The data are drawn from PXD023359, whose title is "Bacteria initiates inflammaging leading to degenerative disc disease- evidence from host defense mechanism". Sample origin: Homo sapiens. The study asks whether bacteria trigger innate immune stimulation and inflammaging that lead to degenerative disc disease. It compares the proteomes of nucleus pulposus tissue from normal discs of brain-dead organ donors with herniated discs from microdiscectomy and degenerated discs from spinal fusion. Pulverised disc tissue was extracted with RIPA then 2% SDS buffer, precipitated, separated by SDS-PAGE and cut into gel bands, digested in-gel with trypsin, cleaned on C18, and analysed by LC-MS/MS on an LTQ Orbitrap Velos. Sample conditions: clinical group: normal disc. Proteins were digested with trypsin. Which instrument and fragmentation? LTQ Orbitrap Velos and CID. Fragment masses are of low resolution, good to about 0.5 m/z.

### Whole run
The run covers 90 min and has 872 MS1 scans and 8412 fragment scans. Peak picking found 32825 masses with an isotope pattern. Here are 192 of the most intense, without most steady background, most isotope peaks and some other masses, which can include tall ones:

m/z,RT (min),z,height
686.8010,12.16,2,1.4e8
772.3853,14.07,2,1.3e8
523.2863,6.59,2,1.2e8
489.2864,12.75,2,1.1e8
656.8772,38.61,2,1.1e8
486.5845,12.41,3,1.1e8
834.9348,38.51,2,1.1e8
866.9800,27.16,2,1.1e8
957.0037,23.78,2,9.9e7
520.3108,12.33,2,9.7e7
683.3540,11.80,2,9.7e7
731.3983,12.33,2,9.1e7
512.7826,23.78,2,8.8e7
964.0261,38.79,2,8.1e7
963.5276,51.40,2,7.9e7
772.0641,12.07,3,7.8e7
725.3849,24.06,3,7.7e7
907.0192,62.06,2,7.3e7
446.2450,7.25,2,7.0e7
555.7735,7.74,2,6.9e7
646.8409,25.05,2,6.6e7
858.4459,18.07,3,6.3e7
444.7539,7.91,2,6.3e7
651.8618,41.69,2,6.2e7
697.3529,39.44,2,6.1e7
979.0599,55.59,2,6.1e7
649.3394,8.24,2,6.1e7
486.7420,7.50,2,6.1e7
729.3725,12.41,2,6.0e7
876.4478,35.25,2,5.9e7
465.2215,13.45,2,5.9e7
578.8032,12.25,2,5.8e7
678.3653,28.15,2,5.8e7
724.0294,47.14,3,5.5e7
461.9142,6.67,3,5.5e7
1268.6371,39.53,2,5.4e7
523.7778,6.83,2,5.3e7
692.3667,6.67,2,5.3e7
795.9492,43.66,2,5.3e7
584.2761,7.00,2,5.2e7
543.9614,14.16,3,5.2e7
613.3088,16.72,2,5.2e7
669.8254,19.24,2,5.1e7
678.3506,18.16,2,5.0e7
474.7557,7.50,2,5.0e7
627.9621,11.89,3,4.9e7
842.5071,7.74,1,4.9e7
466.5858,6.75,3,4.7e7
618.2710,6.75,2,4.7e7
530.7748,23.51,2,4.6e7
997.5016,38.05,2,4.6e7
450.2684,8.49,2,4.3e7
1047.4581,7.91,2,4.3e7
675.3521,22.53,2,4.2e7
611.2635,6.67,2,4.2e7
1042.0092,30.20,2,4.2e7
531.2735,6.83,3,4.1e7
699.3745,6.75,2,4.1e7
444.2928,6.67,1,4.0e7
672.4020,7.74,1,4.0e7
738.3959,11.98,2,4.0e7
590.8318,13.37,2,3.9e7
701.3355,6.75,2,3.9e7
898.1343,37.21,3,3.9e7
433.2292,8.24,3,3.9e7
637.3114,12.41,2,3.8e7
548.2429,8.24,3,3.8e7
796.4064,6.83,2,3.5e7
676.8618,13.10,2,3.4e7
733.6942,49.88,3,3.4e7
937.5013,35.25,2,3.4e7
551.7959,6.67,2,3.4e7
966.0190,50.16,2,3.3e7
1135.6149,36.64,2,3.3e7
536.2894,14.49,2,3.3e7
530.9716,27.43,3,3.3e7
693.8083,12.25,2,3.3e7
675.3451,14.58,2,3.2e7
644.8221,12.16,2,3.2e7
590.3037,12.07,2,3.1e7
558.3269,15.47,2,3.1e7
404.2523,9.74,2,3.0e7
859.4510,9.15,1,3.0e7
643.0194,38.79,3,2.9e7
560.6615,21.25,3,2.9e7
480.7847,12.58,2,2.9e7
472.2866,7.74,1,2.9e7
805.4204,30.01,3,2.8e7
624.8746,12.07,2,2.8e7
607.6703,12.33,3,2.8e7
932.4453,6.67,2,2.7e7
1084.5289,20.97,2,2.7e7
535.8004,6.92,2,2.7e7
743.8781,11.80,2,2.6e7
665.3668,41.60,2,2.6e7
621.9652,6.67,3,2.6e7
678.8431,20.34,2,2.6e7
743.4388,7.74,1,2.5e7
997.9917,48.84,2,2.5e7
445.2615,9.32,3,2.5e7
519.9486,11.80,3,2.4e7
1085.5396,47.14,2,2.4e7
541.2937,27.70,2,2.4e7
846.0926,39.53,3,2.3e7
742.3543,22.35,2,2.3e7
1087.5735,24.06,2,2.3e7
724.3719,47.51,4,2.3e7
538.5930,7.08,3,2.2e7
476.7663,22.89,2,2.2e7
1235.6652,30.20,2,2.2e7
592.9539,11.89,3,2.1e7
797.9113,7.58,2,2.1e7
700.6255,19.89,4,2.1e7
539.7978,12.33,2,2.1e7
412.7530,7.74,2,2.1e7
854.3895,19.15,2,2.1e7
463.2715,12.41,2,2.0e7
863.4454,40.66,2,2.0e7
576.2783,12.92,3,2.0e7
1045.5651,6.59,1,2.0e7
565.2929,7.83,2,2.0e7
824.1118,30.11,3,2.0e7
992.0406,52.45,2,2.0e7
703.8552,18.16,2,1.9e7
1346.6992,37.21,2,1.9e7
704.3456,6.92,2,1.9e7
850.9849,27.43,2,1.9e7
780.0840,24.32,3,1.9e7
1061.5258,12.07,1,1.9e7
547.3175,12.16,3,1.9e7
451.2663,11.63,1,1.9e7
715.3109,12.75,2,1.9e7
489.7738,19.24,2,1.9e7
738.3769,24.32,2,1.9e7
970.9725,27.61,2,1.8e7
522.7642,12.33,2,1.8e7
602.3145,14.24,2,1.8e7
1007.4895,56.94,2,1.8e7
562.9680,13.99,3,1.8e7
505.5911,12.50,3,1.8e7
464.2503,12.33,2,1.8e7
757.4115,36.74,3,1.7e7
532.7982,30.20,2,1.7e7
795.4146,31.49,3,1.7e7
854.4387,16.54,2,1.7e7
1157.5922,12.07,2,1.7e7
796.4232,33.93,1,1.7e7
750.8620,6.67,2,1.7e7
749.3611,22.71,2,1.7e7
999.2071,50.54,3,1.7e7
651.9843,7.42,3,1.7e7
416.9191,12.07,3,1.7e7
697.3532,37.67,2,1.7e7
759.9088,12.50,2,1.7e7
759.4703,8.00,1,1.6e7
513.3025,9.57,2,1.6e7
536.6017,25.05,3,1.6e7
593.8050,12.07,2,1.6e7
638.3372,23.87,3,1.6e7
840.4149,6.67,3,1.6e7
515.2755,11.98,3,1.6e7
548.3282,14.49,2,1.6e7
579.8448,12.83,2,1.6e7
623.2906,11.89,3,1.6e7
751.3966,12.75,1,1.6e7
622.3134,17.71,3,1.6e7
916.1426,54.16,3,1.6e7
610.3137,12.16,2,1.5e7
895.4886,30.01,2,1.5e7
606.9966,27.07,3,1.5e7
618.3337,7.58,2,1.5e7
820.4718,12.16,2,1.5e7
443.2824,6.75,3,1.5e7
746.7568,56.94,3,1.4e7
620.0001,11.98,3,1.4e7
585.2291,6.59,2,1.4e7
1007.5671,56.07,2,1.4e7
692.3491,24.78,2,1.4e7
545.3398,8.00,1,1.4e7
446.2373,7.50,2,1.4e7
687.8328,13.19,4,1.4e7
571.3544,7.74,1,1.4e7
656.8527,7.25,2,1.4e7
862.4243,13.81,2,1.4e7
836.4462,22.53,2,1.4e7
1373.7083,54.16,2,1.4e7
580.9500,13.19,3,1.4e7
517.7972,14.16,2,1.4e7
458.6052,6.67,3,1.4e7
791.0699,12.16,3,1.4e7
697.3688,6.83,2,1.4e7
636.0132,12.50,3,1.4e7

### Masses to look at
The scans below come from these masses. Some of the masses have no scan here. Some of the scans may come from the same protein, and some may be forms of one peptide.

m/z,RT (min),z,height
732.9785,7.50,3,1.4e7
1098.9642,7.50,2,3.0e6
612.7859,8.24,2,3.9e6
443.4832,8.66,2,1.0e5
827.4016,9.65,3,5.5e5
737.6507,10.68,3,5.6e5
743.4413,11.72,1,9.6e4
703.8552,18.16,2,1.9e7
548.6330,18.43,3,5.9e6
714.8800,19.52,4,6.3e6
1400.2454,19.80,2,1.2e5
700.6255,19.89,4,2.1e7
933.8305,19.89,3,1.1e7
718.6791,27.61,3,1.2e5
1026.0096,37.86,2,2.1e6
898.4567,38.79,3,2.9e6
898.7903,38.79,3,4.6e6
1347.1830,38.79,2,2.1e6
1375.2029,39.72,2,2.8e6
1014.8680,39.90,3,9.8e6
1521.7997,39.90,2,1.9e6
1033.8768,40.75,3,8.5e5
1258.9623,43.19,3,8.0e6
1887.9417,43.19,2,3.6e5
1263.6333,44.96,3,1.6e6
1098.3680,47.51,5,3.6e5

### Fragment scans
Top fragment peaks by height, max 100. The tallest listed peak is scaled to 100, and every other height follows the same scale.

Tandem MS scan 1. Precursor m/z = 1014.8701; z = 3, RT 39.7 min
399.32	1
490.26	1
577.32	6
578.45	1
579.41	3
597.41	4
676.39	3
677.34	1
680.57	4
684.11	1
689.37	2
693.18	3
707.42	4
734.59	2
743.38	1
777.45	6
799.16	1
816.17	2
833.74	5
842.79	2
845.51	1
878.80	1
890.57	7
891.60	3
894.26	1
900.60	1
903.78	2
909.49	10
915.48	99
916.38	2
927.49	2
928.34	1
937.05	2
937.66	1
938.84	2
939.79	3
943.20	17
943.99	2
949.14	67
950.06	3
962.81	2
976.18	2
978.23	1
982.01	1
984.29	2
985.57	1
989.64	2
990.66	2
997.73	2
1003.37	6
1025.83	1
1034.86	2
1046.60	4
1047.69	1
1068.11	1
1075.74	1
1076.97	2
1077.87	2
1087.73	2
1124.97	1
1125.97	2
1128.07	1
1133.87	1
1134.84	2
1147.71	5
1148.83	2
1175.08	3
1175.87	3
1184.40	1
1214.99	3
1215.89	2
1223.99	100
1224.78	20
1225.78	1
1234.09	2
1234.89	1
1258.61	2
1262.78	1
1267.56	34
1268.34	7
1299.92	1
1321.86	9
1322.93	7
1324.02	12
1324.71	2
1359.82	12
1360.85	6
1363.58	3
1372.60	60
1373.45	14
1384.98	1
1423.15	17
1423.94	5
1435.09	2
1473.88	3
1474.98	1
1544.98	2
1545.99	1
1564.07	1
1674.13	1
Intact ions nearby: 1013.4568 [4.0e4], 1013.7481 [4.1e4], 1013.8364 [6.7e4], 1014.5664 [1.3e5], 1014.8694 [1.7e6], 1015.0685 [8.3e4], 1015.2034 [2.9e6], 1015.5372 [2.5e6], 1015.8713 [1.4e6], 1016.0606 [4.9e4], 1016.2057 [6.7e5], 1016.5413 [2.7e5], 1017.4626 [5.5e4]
Peptide call: VVTPLSPPTNLHLEANPDTGVLTVSWER
P(correct): 99%
Fragment ions: 1223.99 [y_22^2] | 915.48 [y_25^3] | 1372.60 [y_25^2] | 1267.56 [y_23^2] | 943.20 [y_26-18^3 or y_26-17^3] | 1423.15 [y_26^2] | 1359.82 [y_12] | 1324.02 [y_24^2] | 909.49 [y_25-18^3 or y_25-17^3] | 890.57 [y_7] | 777.45 [y_6] | 1360.85 [y_12 M+1] | 577.32 [y_4] | 1147.71 [y_10] | 1046.60 [y_9] | 597.41 [b_6] | 680.57 [y_12^2] | 579.41 [b_6-18] | 676.39 [y_5] | 891.60 [y_7 M+1] | 1473.88 [y_13] | 962.81 [y_17^2] | 1148.83 [y_10 M+1] | 1047.69 [y_9 M+1] | 578.45 [y_4 M+1] | 1474.98 [y_13 M+1] | 677.34 [y_5 M+1]

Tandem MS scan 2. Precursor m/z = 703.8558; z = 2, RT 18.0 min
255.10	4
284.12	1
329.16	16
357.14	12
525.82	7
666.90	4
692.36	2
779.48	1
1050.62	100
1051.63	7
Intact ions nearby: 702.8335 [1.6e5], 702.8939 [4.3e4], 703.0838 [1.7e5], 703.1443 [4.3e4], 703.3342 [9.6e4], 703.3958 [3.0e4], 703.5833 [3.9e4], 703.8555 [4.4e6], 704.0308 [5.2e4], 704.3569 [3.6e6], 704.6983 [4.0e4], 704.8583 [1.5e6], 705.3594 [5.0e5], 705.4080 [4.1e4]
Peptide call: [Carbamidomethyl]-WLPSSSPVTGYR
P(correct): 40%
Fragment ions: 1050.62 [y_10] | 329.16 [a_2] | 357.14 [b_2] | 525.82 [y_10^2] | 692.36 [y_6] | 779.48 [y_7]

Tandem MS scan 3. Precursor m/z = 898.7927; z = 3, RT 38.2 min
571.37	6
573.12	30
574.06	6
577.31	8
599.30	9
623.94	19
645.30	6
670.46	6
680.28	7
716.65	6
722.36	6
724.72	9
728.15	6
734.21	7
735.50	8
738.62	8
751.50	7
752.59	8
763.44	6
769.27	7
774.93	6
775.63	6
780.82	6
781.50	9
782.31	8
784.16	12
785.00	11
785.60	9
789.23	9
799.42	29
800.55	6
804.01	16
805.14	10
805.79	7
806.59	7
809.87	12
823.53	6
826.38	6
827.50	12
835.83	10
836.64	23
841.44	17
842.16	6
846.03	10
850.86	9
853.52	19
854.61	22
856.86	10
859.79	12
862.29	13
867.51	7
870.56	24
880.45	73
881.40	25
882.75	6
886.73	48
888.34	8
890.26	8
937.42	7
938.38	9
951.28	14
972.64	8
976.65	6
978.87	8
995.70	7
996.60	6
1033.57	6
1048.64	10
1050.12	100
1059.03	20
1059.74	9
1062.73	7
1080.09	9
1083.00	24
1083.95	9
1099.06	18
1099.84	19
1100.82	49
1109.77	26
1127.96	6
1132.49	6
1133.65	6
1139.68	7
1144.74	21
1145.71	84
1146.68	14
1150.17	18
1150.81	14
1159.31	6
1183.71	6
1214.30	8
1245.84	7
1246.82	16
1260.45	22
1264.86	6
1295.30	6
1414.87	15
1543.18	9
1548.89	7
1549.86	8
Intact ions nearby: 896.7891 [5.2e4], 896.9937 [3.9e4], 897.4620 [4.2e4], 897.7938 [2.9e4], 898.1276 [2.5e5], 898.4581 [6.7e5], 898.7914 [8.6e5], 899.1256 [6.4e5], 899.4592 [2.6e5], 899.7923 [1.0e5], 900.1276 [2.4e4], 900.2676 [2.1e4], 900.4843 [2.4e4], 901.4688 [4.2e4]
Peptide call: FTQVTPTSLSAQWTPPN[Deamidated]VQLTGYR via the M+1 peak
P(correct): 90%
Fragment ions: 1050.12 [y_19-18^2] | 1145.71 [y_10] | 1100.82 [y_20-18^2] | 1109.77 [y_20^2] | 836.64 [y_7] | 1260.45 [b_23^2] | 1059.03 [y_19^2] | 1099.84 [b_20^2] | 623.94 [y_11^2] | 1150.17 [b_21^2 or y_21-18^2] | 1246.82 [y_11] | 1146.68 [y_10 M+1] | 1048.64 [y_9] | 724.72 [b_13^2] | 577.31 [b_5] | 1549.86 [b_14 M+1] | 1548.89 [b_14] | 1062.73 [b_10] | 775.63 [b_7] | 823.53 [b_15^2] | 1159.31 [y_21^2]

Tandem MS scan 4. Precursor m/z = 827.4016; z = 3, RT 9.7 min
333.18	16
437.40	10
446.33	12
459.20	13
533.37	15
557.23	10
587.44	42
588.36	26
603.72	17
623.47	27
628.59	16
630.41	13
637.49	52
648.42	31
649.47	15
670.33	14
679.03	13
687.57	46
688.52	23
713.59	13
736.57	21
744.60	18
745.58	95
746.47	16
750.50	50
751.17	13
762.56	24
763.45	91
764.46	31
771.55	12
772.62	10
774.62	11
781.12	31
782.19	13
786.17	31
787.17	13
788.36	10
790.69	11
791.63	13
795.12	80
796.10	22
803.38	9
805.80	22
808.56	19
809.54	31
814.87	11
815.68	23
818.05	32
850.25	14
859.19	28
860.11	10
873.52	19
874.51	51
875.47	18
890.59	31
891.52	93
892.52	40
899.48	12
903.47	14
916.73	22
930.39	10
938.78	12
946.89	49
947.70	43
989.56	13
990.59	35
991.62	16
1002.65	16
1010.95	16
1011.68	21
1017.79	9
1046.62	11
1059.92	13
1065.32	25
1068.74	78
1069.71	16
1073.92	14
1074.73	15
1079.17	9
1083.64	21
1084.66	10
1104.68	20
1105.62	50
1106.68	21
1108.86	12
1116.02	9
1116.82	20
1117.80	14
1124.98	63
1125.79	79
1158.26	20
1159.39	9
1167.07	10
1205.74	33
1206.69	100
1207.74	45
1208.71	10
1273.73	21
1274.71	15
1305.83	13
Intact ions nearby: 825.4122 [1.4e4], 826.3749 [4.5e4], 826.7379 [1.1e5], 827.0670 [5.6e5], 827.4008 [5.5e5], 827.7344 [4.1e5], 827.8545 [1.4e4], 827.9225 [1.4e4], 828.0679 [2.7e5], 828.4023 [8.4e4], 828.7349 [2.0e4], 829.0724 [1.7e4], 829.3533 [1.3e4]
Peptide call: TEIDKPSQM[Oxidation]QVTDVQDN[Deamidated]SISVK via the M+1 peak
P(correct): 90%
Fragment ions: 1206.69 [y_11] | 745.58 [b_13^2] | 891.52 [y_8] | 763.45 [y_7] | 795.12 [b_14^2] | 1068.74 [y_19^2] | 1124.98 [y_20^2] | 637.49 [b_11^2] | 750.50 [y_20^3] | 1105.62 [y_10] | 946.89 [y_17^2] | 1207.74 [y_11 M+1] | 587.44 [b_5] | 892.52 [y_8 M+1] | 990.59 [y_9] | 764.46 [y_7 M+1] | 648.42 [y_6] | 859.19 [b_15^2] | 916.73 [b_16^2] | 1106.68 [y_10 M+1] | 1273.73 [b_11] | 873.52 [y_8-18] | 333.18 [y_3] | 991.62 [y_9 M+1] | 1274.71 [b_11 M+1] | 533.37 [y_5] | 649.47 [y_6 M+1] | 630.41 [y_6-18] | 459.20 [b_4] | 446.33 [y_4] | 771.55 [b_7] | 899.48 [b_8] | 1046.62 [b_9] | 1167.07 [b_21^2] | 1017.79 [b_18^2]

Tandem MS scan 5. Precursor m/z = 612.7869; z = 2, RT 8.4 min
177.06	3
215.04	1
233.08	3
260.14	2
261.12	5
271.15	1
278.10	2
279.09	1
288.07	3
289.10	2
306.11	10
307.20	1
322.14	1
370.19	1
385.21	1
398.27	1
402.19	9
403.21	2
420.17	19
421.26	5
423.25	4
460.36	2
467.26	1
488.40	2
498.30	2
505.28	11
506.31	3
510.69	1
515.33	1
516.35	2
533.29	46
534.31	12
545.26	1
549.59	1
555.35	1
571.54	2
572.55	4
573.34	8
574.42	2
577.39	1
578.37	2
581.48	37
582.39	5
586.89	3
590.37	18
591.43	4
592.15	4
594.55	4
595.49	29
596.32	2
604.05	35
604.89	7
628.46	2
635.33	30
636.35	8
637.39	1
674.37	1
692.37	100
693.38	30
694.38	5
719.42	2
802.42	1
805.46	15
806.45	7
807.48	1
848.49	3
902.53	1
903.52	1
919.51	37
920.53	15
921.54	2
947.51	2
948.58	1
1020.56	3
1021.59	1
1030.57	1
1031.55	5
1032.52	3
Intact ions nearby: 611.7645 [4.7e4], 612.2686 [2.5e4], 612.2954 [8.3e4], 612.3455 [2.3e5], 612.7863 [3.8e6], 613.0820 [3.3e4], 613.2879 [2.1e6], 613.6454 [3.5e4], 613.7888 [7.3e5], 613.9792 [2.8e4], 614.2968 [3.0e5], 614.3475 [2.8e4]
Peptide call: [Carbamidomethyl]-FTNIGPDTM[Oxidation]R
P(correct): 85%
Fragment ions: 692.37 [y_6] | 533.29 [b_4] | 919.51 [y_8] | 604.05 [p-18^2] | 693.38 [y_6 M+1] | 635.33 [y_5] | 420.17 [b_3] | 590.37 [b_5] | 805.46 [y_7] | 920.53 [y_8 M+1] | 534.31 [b_4 M+1] | 505.28 [a_4] | 306.11 [b_2] | 402.19 [b_3-18] | 636.35 [y_5 M+1] | 573.34 [b_5-17] | 806.45 [y_7 M+1] | 421.26 [b_3 M+1] | 591.43 [b_5 M+1] | 423.25 [y_3] | 288.07 [b_2-18] | 1020.56 [y_9] | 177.06 [a_1] | 574.42 [b_5-17 M+1] | 1021.59 [y_9 M+1]

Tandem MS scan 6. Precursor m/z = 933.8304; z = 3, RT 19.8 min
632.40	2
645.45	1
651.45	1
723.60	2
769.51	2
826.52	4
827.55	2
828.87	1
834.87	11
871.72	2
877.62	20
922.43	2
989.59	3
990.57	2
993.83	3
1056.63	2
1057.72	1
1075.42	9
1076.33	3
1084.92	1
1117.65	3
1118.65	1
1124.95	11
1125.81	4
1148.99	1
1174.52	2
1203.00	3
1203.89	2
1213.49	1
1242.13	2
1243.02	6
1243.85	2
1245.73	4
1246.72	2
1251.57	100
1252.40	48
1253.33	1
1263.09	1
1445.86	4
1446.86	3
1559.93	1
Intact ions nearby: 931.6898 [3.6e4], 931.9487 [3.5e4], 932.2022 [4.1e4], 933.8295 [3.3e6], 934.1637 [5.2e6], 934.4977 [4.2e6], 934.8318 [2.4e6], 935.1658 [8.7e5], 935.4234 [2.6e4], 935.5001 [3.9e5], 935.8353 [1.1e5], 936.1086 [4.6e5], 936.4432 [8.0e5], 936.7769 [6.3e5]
Peptide call: GLKPGVVYEGQLISIQQYGHQEVTR
P(correct): 99%
Fragment ions: 1251.57 [y_22^2] | 877.62 [y_23^3] | 1124.95 [y_19^2] | 834.87 [y_22^3] | 1075.42 [y_18^2] | 826.52 [y_7] | 1445.86 [y_12] | 1245.73 [y_10] | 1203.00 [y_21^2] | 989.59 [y_8] | 1446.86 [y_12 M+1] | 993.83 [y_17^2] | 1117.65 [y_9] | 1246.72 [y_10 M+1] | 1174.52 [y_20^2] | 827.55 [y_7 M+1] | 990.57 [y_8 M+1] | 769.51 [y_6] | 1118.65 [y_9 M+1]

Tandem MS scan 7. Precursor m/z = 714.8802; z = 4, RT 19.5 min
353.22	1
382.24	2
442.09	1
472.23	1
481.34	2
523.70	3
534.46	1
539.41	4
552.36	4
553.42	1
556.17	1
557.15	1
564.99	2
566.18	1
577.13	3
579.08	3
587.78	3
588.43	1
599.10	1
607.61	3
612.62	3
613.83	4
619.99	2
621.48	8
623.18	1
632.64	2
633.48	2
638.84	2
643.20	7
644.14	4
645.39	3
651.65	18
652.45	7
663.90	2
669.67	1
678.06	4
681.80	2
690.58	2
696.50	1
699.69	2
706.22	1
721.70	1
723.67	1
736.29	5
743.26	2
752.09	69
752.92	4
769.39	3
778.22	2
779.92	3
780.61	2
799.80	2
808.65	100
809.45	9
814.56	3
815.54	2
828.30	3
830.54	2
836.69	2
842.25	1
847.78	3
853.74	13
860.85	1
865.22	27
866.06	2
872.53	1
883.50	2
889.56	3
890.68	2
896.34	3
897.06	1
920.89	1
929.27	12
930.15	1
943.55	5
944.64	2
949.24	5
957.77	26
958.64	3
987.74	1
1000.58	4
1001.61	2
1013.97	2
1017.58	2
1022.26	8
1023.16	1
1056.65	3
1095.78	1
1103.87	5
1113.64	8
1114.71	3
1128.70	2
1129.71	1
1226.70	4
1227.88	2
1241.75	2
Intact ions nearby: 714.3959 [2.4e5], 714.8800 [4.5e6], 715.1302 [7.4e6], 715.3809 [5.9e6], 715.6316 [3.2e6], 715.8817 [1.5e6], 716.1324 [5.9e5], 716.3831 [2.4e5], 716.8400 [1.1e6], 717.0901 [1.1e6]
Peptide call: GLKPGVVYEGQLISIQQYGH[Carbamidomethyl]QEVTR
P(correct): 70%
Could also be: GLKPGVVYEGQLISIQQYGHQE[Carbamidomethyl]VTR 5%
Localization is not certain.
Fragment ions under the best match: 808.65 [y_13^2] | 752.09 [y_12^2] | 865.22 [y_14^2] | 957.77 [y_16^2] | 651.65 [b_7 or y_10^2] | 853.74 [y_22^3] | 929.27 [y_15^2] | 621.48 [b_12^2] | 1022.26 [y_17^2] | 943.55 [b_9] | 678.06 [b_13^2] | 1000.58 [b_10] | 552.36 [b_6] | 814.56 [b_8] | 1128.70 [b_11] | 778.22 [b_15^2] | 815.54 [b_8 M+1] | 1001.61 [b_10 M+1] | 944.64 [b_9 M+1] | 553.42 [b_6 M+1] | 1129.71 [b_11 M+1]

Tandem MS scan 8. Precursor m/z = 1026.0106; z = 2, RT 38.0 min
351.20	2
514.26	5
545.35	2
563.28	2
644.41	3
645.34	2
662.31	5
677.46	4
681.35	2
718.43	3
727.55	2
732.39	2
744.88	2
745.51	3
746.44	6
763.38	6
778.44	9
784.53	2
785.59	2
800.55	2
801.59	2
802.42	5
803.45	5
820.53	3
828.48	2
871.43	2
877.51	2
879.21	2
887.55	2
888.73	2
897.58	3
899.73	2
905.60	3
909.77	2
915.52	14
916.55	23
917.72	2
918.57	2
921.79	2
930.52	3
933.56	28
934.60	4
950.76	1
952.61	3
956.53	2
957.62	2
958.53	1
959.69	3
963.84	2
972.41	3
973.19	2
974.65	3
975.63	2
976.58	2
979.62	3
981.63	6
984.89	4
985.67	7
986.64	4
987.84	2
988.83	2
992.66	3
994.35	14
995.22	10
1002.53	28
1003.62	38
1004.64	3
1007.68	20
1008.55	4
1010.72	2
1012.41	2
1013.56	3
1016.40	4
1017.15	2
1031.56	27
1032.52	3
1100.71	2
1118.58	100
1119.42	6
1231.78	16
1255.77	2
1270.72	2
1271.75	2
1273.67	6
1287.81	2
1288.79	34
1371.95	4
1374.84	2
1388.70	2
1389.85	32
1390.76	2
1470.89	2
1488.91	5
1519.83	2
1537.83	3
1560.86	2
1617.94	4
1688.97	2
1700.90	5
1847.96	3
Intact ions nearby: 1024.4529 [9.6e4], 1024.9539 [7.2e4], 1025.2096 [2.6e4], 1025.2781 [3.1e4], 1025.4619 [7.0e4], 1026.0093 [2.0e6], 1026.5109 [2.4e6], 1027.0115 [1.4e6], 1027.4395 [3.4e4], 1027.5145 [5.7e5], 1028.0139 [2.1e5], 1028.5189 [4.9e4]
Peptide call: unassigned

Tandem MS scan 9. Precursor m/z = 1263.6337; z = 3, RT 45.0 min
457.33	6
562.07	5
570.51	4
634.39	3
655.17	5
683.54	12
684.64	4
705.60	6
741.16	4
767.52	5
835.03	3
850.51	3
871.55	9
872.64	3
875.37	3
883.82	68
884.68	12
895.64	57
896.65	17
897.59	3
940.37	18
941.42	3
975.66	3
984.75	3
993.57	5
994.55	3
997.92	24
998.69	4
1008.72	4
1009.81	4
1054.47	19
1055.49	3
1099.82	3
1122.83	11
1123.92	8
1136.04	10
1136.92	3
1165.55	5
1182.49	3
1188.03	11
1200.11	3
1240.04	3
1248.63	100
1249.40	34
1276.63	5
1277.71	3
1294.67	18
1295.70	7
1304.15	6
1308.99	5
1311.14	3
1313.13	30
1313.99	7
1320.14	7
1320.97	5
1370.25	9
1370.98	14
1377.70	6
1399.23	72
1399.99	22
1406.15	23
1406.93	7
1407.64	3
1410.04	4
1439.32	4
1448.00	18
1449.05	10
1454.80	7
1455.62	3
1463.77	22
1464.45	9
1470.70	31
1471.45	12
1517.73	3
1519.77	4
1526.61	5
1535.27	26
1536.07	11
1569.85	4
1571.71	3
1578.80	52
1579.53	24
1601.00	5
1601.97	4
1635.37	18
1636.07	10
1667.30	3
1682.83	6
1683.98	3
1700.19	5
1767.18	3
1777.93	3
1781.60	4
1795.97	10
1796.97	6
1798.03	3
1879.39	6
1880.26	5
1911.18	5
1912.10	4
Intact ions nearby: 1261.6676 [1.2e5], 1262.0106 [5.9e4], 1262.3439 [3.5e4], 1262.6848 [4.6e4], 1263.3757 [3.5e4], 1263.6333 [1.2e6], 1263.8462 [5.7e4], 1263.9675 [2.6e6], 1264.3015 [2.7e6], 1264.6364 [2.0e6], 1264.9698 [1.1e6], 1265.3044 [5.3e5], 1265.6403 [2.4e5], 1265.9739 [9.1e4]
Peptide call: unknown

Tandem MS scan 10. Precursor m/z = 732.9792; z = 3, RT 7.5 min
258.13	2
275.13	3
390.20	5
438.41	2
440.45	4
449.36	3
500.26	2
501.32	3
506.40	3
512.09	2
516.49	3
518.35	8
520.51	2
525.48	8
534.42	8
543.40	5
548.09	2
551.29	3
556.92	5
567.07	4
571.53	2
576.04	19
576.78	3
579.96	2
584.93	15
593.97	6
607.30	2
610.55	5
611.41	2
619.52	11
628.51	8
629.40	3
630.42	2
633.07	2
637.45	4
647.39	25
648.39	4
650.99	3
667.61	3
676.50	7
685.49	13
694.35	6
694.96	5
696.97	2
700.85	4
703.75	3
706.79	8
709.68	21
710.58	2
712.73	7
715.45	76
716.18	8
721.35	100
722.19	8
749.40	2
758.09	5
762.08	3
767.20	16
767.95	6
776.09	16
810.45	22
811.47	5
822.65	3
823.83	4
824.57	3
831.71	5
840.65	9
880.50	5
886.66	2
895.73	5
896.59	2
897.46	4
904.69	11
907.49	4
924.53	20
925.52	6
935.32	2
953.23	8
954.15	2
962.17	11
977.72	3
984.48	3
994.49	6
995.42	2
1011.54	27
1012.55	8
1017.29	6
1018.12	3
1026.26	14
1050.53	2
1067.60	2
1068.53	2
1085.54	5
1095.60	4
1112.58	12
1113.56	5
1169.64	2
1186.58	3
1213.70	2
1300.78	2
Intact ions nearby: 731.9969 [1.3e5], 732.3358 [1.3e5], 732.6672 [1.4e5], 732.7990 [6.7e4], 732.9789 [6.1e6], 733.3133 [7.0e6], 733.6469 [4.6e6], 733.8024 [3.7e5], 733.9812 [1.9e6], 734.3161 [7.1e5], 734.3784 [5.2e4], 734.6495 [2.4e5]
Peptide call: QDGHLWC[Carbamidomethyl]STTSNYEQDQK
P(correct): 99%
Fragment ions: 1011.54 [y_8] | 647.39 [y_5] | 810.45 [y_6] | 924.53 [y_7] | 776.09 [b_13^2] | 584.93 [b_10-18^2] | 1026.26 [b_17^2 or y_17-18^2] | 685.49 [b_12-18^2] | 1112.58 [y_9] | 904.69 [b_15^2] | 962.17 [b_16^2] | 840.65 [b_14^2] | 534.42 [b_9-18^2] | 953.23 [b_16-18^2] | 1012.55 [y_8 M+1] | 518.35 [y_4] | 994.49 [y_8-17] | 694.35 [b_12^2] | 593.97 [b_10^2] | 925.52 [y_7 M+1] | 1113.56 [y_9 M+1] | 390.20 [y_3] | 1085.54 [b_9] | 543.40 [b_9^2] | 811.47 [y_6 M+1] | 556.92 [y_9^2] | 897.46 [b_7] | 648.39 [y_5 M+1] | 907.49 [y_7-17] | 637.45 [b_11^2] | 551.29 [b_5] | 650.99 [y_11^2] | 984.48 [b_8] | 1186.58 [b_10] | 501.32 [y_4-17] | 1213.70 [y_10] | 995.42 [y_8-17 M+1] | 1300.78 [y_11] | 607.30 [y_10^2]

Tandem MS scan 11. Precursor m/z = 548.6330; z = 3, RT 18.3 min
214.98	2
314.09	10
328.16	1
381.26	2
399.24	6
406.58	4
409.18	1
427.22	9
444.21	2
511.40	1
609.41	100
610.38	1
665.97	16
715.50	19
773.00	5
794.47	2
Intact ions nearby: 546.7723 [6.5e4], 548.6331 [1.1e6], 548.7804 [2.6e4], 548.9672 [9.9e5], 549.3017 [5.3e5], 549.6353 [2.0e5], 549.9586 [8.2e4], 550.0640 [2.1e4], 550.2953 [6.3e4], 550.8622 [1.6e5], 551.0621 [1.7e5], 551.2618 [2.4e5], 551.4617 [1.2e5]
Peptide call: VDVIPVNLPGE[Methyl]HGQR
P(correct): 35%
Fragment ions: 609.41 [y_11^2] | 715.50 [y_13^2] | 665.97 [y_12^2] | 314.09 [b_3] | 427.22 [b_4] | 399.24 [a_4] | 773.00 [y_14^2] | 406.58 [y_11^3]

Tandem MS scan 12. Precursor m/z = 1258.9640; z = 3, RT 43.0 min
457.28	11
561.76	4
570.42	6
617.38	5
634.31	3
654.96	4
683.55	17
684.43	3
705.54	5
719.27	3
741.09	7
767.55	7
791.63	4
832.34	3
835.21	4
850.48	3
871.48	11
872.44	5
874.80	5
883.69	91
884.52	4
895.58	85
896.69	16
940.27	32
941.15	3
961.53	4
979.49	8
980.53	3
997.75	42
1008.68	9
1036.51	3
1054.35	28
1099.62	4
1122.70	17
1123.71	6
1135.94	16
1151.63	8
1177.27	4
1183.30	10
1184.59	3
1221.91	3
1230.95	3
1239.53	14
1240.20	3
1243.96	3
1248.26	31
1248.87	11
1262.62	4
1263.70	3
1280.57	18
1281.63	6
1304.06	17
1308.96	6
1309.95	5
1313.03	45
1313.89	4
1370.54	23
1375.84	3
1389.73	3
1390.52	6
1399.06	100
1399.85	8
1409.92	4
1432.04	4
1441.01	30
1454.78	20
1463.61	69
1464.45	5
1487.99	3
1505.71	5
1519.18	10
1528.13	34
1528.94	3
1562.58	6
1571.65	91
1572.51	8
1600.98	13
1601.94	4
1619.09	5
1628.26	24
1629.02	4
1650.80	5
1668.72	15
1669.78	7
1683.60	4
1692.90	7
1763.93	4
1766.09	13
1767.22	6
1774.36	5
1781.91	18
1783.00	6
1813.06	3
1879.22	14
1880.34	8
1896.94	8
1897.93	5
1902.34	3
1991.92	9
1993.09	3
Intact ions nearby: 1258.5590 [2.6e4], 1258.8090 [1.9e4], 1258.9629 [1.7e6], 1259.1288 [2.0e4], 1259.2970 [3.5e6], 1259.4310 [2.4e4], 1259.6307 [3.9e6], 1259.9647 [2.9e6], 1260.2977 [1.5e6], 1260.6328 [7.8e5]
Peptide call: VEYELSEEGDEPQYLDLPSTATSVNIPDLLPGRK
P(correct): 99%
Fragment ions: 1399.06 [y_26^2] | 1571.65 [y_29^2] | 883.69 [y_17^2] | 895.58 [y_8] | 1463.61 [y_27^2] | 1313.03 [y_24^2] | 997.75 [y_19^2] | 1528.13 [y_28^2] | 940.27 [y_18^2] | 1248.26 [y_23^2] | 1441.01 [b_26^2] | 1054.35 [y_20^2 or b_18^2] | 1628.26 [y_30^2] | 1370.54 [y_25^2] | 1781.91 [b_15] | 1280.57 [b_11] | 1122.70 [y_10] | 683.55 [y_6] | 896.69 [y_8 M+1] | 1135.94 [y_21^2] | 1668.72 [b_14] | 1879.22 [y_18] | 1766.09 [y_17] | 457.28 [y_4] | 1183.30 [y_32^3 or b_21^2] | 1008.68 [y_9] | 1991.92 [b_17-18] | 1896.94 [b_16] | 1151.63 [b_10] | 979.49 [b_8] | 1880.34 [y_18 M+1] | 741.09 [y_14^2] | 1669.78 [b_14 M+1] | 1281.63 [b_11 M+1] | 1783.00 [b_15 M+1] | 1767.22 [y_17 M+1] | 1123.71 [y_10 M+1] | 570.42 [y_5] | 705.54 [y_13^2] | 1505.71 [b_13] | 1897.93 [b_16 M+1] | 654.96 [y_12^2] | 961.53 [b_8-18] | 791.63 [y_15^2] | 1262.62 [b_11-18] | 1409.92 [y_13] | 980.53 [b_8 M+1] | 684.43 [y_6 M+1] | 1993.09 [b_17-18 M+1] | 634.31 [b_5] | 850.48 [b_7] | 1036.51 [b_9] | 1221.91 [y_11] | 1263.70 [b_11-18 M+1]

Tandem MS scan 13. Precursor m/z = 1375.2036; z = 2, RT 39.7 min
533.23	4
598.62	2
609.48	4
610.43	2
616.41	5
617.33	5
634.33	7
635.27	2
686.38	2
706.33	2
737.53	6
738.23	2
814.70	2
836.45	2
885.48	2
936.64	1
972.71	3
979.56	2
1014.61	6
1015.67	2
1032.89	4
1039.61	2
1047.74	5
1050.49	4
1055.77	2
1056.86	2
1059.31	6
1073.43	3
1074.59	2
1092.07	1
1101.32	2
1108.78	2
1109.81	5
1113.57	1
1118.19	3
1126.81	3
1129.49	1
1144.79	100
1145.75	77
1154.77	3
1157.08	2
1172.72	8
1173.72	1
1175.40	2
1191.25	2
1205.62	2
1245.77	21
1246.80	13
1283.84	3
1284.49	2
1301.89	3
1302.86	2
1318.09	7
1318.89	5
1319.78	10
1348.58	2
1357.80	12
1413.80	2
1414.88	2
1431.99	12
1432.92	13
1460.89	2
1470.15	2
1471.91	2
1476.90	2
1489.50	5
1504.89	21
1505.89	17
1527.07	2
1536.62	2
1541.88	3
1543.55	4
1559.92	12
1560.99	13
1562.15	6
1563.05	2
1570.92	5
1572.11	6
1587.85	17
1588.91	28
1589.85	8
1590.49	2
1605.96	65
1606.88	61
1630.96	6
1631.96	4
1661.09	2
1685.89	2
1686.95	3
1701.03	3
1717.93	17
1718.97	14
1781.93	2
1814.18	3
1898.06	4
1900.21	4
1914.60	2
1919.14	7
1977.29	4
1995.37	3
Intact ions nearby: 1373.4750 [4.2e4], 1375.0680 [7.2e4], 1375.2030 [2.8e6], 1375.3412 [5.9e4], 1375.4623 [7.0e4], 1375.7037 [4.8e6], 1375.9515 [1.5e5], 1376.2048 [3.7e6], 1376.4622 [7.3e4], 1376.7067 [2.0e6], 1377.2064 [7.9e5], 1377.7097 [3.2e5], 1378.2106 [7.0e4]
Peptide call: [Carbamidomethyl]-FTQVTPTSLSAQWTPPNVQLTGYR
P(correct): 70%
Fragment ions: 1144.79 [y_10] | 1145.75 [y_10 M+1] | 1605.96 [b_14] | 1606.88 [b_14 M+1] | 1588.91 [b_14-17] | 1245.77 [y_11] | 1504.89 [b_13] | 1505.89 [b_13 M+1] | 1717.93 [y_15] | 1587.85 [b_14-18] | 1718.97 [y_15 M+1] | 1246.80 [y_11 M+1] | 1560.99 [y_13 M+1] | 1432.92 [y_12 M+1] | 1559.92 [y_13] | 1431.99 [y_12] | 1172.72 [b_11-18] | 1589.85 [b_14-17 M+1] | 634.33 [b_5] | 1014.61 [b_9-18] | 737.53 [y_6] | 1630.96 [y_14] | 617.33 [b_5-17] | 616.41 [b_5-18] | 1047.74 [y_9] | 1631.96 [y_14 M+1] | 1900.21 [y_17-18] | 609.48 [y_5] | 1126.81 [y_10-18] | 1301.89 [b_12-17] | 1541.88 [y_13-18] | 1701.03 [y_15-17] | 1685.89 [b_15-17] | 1781.93 [b_16-18] | 1302.86 [b_12-17 M+1] | 1476.90 [a_13] | 635.27 [b_5 M+1] | 610.43 [y_5 M+1]

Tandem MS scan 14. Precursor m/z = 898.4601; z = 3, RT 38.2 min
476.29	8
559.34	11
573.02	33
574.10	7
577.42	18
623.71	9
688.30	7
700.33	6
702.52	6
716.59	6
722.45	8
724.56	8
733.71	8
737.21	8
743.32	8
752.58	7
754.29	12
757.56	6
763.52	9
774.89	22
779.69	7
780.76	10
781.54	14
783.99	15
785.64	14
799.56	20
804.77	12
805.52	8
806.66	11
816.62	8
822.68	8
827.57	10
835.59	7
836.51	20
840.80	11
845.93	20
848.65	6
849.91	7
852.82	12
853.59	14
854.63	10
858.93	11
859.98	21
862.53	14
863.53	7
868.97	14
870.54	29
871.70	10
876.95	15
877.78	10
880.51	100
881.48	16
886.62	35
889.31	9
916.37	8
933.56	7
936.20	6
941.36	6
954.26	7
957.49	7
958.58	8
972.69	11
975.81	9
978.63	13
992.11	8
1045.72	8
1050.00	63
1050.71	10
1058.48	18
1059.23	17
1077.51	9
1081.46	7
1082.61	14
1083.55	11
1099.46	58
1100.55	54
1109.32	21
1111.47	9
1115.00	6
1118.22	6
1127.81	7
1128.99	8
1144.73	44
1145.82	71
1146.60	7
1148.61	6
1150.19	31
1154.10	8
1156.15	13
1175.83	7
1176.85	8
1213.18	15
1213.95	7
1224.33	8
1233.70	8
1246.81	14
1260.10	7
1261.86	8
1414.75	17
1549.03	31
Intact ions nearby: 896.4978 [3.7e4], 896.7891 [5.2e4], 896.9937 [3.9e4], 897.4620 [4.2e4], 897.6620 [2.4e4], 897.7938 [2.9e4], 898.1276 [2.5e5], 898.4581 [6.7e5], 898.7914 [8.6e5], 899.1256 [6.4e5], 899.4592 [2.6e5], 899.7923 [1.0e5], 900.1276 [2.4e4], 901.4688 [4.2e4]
Peptide call: FTQVTPTSLSAQWTPPN[Deamidated]VQLTGYR
P(correct): 85%
Fragment ions: 1145.82 [y_10] | 1099.46 [b_20^2] | 1549.03 [b_14] | 1150.19 [b_21^2] | 774.89 [b_14^2] | 859.98 [y_15^2] | 836.51 [y_7] | 577.42 [b_5] | 1059.23 [y_19^2] | 1246.81 [y_11] | 862.53 [b_8] | 559.34 [b_5-18] | 975.81 [b_9] | 1261.86 [b_12] | 1045.72 [b_10-17] | 724.56 [b_13^2] | 958.58 [b_9-17] | 816.62 [y_14^2] | 1127.81 [y_10-18] | 863.53 [b_8 M+1] | 933.56 [y_8-18] | 757.56 [b_7-18]

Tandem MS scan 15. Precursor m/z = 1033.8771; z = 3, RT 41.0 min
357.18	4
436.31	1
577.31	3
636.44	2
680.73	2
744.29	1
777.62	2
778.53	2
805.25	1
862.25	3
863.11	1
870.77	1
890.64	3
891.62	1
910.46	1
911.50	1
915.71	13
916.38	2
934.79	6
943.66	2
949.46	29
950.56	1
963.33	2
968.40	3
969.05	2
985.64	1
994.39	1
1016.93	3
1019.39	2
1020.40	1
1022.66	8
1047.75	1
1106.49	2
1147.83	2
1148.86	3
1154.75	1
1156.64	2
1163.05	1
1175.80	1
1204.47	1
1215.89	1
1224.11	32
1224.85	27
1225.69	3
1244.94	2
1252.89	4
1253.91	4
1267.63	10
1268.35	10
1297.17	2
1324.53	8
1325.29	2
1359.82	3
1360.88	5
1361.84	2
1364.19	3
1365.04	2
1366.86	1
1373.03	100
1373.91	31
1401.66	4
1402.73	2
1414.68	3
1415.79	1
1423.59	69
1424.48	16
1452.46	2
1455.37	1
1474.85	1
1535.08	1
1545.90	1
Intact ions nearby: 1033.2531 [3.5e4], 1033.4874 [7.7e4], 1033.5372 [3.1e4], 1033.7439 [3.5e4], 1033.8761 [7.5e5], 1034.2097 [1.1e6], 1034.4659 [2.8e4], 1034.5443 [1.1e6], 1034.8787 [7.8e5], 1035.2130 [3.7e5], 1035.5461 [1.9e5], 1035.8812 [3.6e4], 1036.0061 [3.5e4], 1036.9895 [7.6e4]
Peptide call: [Carbamidomethyl]-VVTPLSPPTNLHLEANPDTGVLTVSWER
P(correct): 40%
Fragment ions: 1224.11 [y_22^2] | 949.46 [b_9] | 1267.63 [y_23^2] | 357.18 [b_3] | 1359.82 [y_12] | 890.64 [y_7] | 577.31 [y_4] | 1147.83 [y_10] | 950.56 [b_9 M+1] | 891.62 [y_7 M+1]

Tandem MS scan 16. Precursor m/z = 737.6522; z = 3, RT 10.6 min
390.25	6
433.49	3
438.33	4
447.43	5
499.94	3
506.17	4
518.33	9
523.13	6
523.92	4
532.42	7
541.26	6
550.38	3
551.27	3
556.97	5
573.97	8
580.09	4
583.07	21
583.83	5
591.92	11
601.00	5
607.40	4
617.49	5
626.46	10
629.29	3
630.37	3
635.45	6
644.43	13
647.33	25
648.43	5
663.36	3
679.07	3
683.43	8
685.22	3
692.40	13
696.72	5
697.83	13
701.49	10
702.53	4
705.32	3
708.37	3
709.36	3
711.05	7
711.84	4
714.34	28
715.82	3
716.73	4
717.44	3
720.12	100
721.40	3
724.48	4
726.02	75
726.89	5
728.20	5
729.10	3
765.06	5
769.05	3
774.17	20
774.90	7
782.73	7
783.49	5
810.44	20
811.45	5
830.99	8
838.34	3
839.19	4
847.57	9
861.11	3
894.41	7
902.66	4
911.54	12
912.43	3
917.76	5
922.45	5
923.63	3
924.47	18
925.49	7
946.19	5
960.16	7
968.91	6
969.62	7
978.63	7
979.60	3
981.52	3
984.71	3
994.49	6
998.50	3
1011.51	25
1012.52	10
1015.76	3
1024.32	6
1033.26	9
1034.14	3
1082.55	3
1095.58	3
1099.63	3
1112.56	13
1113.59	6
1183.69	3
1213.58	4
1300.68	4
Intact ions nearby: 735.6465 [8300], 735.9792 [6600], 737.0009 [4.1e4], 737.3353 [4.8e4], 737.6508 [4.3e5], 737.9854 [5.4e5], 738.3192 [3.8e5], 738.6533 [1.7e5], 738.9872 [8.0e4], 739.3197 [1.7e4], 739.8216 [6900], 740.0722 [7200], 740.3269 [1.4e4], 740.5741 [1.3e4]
Peptide call: unidentified

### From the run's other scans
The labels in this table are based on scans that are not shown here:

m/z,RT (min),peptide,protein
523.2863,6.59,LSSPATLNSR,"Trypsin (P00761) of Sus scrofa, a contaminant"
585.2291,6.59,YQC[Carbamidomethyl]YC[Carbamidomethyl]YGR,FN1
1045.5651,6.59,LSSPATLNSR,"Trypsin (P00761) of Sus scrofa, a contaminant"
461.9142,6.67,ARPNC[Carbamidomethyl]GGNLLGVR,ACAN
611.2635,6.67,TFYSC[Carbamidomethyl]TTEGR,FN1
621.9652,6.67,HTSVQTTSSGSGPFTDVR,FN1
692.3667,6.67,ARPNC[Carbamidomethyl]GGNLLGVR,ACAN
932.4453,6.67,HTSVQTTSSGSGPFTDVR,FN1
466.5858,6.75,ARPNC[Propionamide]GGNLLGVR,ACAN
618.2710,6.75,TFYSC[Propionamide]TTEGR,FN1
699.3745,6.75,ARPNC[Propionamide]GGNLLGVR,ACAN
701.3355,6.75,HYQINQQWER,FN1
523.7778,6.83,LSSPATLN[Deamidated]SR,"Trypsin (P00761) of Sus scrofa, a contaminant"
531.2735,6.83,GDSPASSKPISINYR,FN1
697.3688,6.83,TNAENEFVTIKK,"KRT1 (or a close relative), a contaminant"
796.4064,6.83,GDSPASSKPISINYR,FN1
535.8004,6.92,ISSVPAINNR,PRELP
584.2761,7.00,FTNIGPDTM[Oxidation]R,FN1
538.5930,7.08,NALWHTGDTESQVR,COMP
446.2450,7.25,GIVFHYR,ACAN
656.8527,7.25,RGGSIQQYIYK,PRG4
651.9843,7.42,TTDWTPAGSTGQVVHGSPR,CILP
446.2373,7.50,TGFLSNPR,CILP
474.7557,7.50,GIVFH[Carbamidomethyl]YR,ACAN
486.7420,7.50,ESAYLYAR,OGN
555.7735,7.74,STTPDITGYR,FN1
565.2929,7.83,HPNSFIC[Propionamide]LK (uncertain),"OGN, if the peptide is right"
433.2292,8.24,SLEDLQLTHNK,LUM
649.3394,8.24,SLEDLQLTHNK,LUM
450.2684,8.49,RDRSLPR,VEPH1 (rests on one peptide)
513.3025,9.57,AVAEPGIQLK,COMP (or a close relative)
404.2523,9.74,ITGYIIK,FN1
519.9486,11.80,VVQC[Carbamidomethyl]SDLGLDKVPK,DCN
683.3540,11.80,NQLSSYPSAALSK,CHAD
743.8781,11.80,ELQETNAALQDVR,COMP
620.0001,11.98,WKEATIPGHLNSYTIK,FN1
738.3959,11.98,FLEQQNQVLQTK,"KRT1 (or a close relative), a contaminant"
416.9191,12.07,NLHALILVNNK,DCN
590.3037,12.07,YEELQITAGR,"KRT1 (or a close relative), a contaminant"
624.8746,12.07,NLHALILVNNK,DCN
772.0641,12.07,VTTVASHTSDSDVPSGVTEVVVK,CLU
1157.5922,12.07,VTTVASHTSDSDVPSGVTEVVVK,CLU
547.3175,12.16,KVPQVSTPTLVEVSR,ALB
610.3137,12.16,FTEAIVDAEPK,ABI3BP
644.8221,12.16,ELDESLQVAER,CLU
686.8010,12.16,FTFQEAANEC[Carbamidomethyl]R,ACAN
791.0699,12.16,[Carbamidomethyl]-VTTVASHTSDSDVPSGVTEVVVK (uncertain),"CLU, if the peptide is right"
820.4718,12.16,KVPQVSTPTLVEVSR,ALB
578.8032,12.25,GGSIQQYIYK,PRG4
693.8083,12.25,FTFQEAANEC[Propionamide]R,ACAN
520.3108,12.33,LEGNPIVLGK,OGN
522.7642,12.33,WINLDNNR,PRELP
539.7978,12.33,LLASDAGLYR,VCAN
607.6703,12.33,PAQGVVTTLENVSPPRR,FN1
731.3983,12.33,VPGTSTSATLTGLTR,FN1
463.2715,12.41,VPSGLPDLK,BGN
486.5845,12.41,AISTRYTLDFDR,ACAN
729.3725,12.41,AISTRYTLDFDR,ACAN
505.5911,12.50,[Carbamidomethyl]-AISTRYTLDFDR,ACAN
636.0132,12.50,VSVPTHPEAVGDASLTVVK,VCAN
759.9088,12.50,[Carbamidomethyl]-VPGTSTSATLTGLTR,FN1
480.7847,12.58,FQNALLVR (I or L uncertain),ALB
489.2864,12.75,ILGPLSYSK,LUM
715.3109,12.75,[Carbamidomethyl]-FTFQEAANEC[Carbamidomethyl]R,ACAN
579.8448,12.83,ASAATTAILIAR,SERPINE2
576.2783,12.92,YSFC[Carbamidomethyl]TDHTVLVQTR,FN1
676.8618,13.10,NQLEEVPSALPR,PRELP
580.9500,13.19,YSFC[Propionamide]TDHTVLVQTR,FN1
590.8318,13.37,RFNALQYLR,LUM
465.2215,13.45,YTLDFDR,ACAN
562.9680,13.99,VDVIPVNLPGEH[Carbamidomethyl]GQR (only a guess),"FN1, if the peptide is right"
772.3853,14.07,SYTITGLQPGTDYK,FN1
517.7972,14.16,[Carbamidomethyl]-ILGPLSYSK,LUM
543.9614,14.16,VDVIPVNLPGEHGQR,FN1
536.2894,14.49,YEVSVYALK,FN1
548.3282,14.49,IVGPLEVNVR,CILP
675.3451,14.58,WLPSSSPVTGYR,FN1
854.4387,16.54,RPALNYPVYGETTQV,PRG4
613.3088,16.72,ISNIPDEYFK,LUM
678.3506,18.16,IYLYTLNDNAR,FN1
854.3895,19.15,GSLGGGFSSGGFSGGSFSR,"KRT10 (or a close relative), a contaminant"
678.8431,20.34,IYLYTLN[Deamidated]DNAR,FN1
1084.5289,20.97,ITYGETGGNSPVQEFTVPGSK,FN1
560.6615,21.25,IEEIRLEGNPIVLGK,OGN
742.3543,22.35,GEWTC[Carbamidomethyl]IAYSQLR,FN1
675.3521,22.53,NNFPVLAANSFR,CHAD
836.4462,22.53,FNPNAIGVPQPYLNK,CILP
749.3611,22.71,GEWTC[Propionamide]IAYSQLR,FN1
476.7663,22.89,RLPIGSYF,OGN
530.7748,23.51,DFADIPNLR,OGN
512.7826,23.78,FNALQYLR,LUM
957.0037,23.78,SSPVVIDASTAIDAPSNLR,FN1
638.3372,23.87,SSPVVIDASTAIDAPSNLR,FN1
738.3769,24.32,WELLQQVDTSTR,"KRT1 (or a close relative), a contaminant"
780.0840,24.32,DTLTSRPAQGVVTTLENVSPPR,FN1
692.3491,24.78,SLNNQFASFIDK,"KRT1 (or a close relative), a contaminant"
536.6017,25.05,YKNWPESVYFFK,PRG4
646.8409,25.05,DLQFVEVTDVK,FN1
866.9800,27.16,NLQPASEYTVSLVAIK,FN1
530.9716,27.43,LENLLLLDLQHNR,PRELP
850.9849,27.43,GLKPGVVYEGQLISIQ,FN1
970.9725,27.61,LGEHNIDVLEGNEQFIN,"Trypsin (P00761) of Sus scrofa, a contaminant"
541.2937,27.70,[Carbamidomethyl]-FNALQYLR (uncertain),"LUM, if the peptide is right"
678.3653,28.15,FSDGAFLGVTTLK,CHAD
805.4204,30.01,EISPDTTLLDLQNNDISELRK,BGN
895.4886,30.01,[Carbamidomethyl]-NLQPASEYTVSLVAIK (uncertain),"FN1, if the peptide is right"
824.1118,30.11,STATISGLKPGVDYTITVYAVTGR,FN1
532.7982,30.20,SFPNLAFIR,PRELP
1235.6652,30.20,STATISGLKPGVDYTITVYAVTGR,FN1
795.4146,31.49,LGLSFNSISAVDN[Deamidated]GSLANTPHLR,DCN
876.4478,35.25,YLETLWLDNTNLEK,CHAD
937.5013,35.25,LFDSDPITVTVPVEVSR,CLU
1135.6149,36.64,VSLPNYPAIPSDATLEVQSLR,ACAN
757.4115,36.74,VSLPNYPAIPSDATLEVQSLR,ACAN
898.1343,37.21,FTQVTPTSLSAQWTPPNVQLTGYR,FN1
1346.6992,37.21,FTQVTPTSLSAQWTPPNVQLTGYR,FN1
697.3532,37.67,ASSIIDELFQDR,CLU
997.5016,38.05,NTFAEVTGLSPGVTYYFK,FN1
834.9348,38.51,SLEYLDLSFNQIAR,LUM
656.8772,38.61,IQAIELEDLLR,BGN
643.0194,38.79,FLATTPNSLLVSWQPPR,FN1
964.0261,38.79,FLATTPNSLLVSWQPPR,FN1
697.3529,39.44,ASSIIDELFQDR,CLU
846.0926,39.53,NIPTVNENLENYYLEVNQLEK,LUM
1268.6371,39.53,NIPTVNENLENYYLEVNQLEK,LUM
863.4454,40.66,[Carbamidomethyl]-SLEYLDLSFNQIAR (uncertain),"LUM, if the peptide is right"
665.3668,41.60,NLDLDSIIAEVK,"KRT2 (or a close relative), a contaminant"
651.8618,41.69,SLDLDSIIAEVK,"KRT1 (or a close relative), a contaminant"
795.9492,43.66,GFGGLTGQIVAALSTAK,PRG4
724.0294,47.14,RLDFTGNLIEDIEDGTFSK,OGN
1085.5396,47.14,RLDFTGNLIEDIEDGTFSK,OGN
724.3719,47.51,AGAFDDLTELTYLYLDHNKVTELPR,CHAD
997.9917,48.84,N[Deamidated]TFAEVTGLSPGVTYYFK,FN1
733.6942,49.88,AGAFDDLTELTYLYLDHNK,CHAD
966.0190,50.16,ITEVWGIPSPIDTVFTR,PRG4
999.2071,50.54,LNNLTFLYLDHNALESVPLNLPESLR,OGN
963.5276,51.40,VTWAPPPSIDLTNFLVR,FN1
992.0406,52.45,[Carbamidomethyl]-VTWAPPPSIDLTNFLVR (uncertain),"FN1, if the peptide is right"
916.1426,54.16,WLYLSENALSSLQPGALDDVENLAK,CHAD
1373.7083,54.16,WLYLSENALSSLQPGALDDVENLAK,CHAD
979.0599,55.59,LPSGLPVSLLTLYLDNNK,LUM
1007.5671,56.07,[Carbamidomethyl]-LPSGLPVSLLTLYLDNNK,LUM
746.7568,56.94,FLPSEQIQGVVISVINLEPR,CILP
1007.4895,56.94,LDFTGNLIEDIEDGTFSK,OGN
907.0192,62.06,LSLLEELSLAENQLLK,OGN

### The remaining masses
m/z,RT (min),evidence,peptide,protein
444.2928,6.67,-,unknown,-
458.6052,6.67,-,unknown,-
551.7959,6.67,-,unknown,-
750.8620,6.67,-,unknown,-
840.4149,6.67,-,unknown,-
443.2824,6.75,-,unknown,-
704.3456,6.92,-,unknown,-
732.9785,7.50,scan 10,QDGHLWC[Carbamidomethyl]STTSNYEQDQK,FN1
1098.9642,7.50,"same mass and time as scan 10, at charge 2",QDGHLWC[Carbamidomethyl]STTSNYEQDQK,FN1
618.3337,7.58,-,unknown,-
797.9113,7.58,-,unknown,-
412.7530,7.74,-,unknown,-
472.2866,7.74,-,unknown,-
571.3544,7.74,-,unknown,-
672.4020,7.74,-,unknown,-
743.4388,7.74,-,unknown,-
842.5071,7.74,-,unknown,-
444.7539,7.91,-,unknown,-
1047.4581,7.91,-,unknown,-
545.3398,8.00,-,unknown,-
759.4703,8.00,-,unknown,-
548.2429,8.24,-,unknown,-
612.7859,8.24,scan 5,[Carbamidomethyl]-FTNIGPDTM[Oxidation]R,FN1
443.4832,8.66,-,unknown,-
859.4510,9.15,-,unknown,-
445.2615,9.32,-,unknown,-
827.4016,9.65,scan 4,TEIDKPSQM[Oxidation]QVTDVQDN[Deamidated]SISVK via the M+1 peak,FN1
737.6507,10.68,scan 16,unknown,-
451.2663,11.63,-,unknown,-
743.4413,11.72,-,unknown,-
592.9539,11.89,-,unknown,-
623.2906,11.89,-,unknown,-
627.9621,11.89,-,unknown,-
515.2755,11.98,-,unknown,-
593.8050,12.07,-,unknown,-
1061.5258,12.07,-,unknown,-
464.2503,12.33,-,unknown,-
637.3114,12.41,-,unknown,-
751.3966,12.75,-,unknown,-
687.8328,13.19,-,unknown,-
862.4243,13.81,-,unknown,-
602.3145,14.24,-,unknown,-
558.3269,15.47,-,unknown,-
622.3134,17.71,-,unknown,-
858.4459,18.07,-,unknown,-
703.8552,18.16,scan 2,[Carbamidomethyl]-WLPSSSPVTGYR (only a guess),"FN1, if the peptide is right"
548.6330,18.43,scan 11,VDVIPVNLPGE[Methyl]HGQR (only a guess),"FN1, if the peptide is right"
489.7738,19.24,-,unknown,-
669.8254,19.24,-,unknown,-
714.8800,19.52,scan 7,GLKPGVVYEGQLISIQQYGH[Carbamidomethyl]QEVTR (uncertain),"FN1, if the peptide is right"
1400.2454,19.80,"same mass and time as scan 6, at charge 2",GLKPGVVYEGQLISIQQYGHQEVTR,FN1
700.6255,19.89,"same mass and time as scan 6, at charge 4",GLKPGVVYEGQLISIQQYGHQEVTR,FN1
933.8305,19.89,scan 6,GLKPGVVYEGQLISIQQYGHQEVTR,FN1
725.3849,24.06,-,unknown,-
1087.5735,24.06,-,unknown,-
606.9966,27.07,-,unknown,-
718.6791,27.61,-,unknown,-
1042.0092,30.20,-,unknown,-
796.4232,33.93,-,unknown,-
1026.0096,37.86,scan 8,unknown,-
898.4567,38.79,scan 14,FTQVTPTSLSAQWTPPN[Deamidated]VQLTGYR,FN1
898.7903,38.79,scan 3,FTQVTPTSLSAQWTPPN[Deamidated]VQLTGYR via the M+1 peak,FN1
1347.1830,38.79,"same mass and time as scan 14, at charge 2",FTQVTPTSLSAQWTPPN[Deamidated]VQLTGYR,FN1
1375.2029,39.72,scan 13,[Carbamidomethyl]-FTQVTPTSLSAQWTPPNVQLTGYR (uncertain),"FN1, if the peptide is right"
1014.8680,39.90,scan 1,VVTPLSPPTNLHLEANPDTGVLTVSWER,FN1
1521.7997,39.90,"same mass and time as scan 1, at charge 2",VVTPLSPPTNLHLEANPDTGVLTVSWER,FN1
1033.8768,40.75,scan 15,[Carbamidomethyl]-VVTPLSPPTNLHLEANPDTGVLTVSWER (only a guess),"FN1, if the peptide is right"
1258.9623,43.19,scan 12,VEYELSEEGDEPQYLDLPSTATSVNIPDLLPGRK,FN1
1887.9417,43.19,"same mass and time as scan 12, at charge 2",VEYELSEEGDEPQYLDLPSTATSVNIPDLLPGRK,FN1
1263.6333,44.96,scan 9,unknown,-
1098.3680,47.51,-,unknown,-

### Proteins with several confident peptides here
- Scans 1, 3, 4, 5, 6, 10, 12 and 14: 7 peptides of Fibronectin (FN1, P02751). These scans cover residues 380-397, 670-694, 752-785, 1170-1197, 1366-1375, 1631-1652 and 1821-1844 of its 2477 residues. Scans 2, 7, 11, 13 and 15 may belong here too.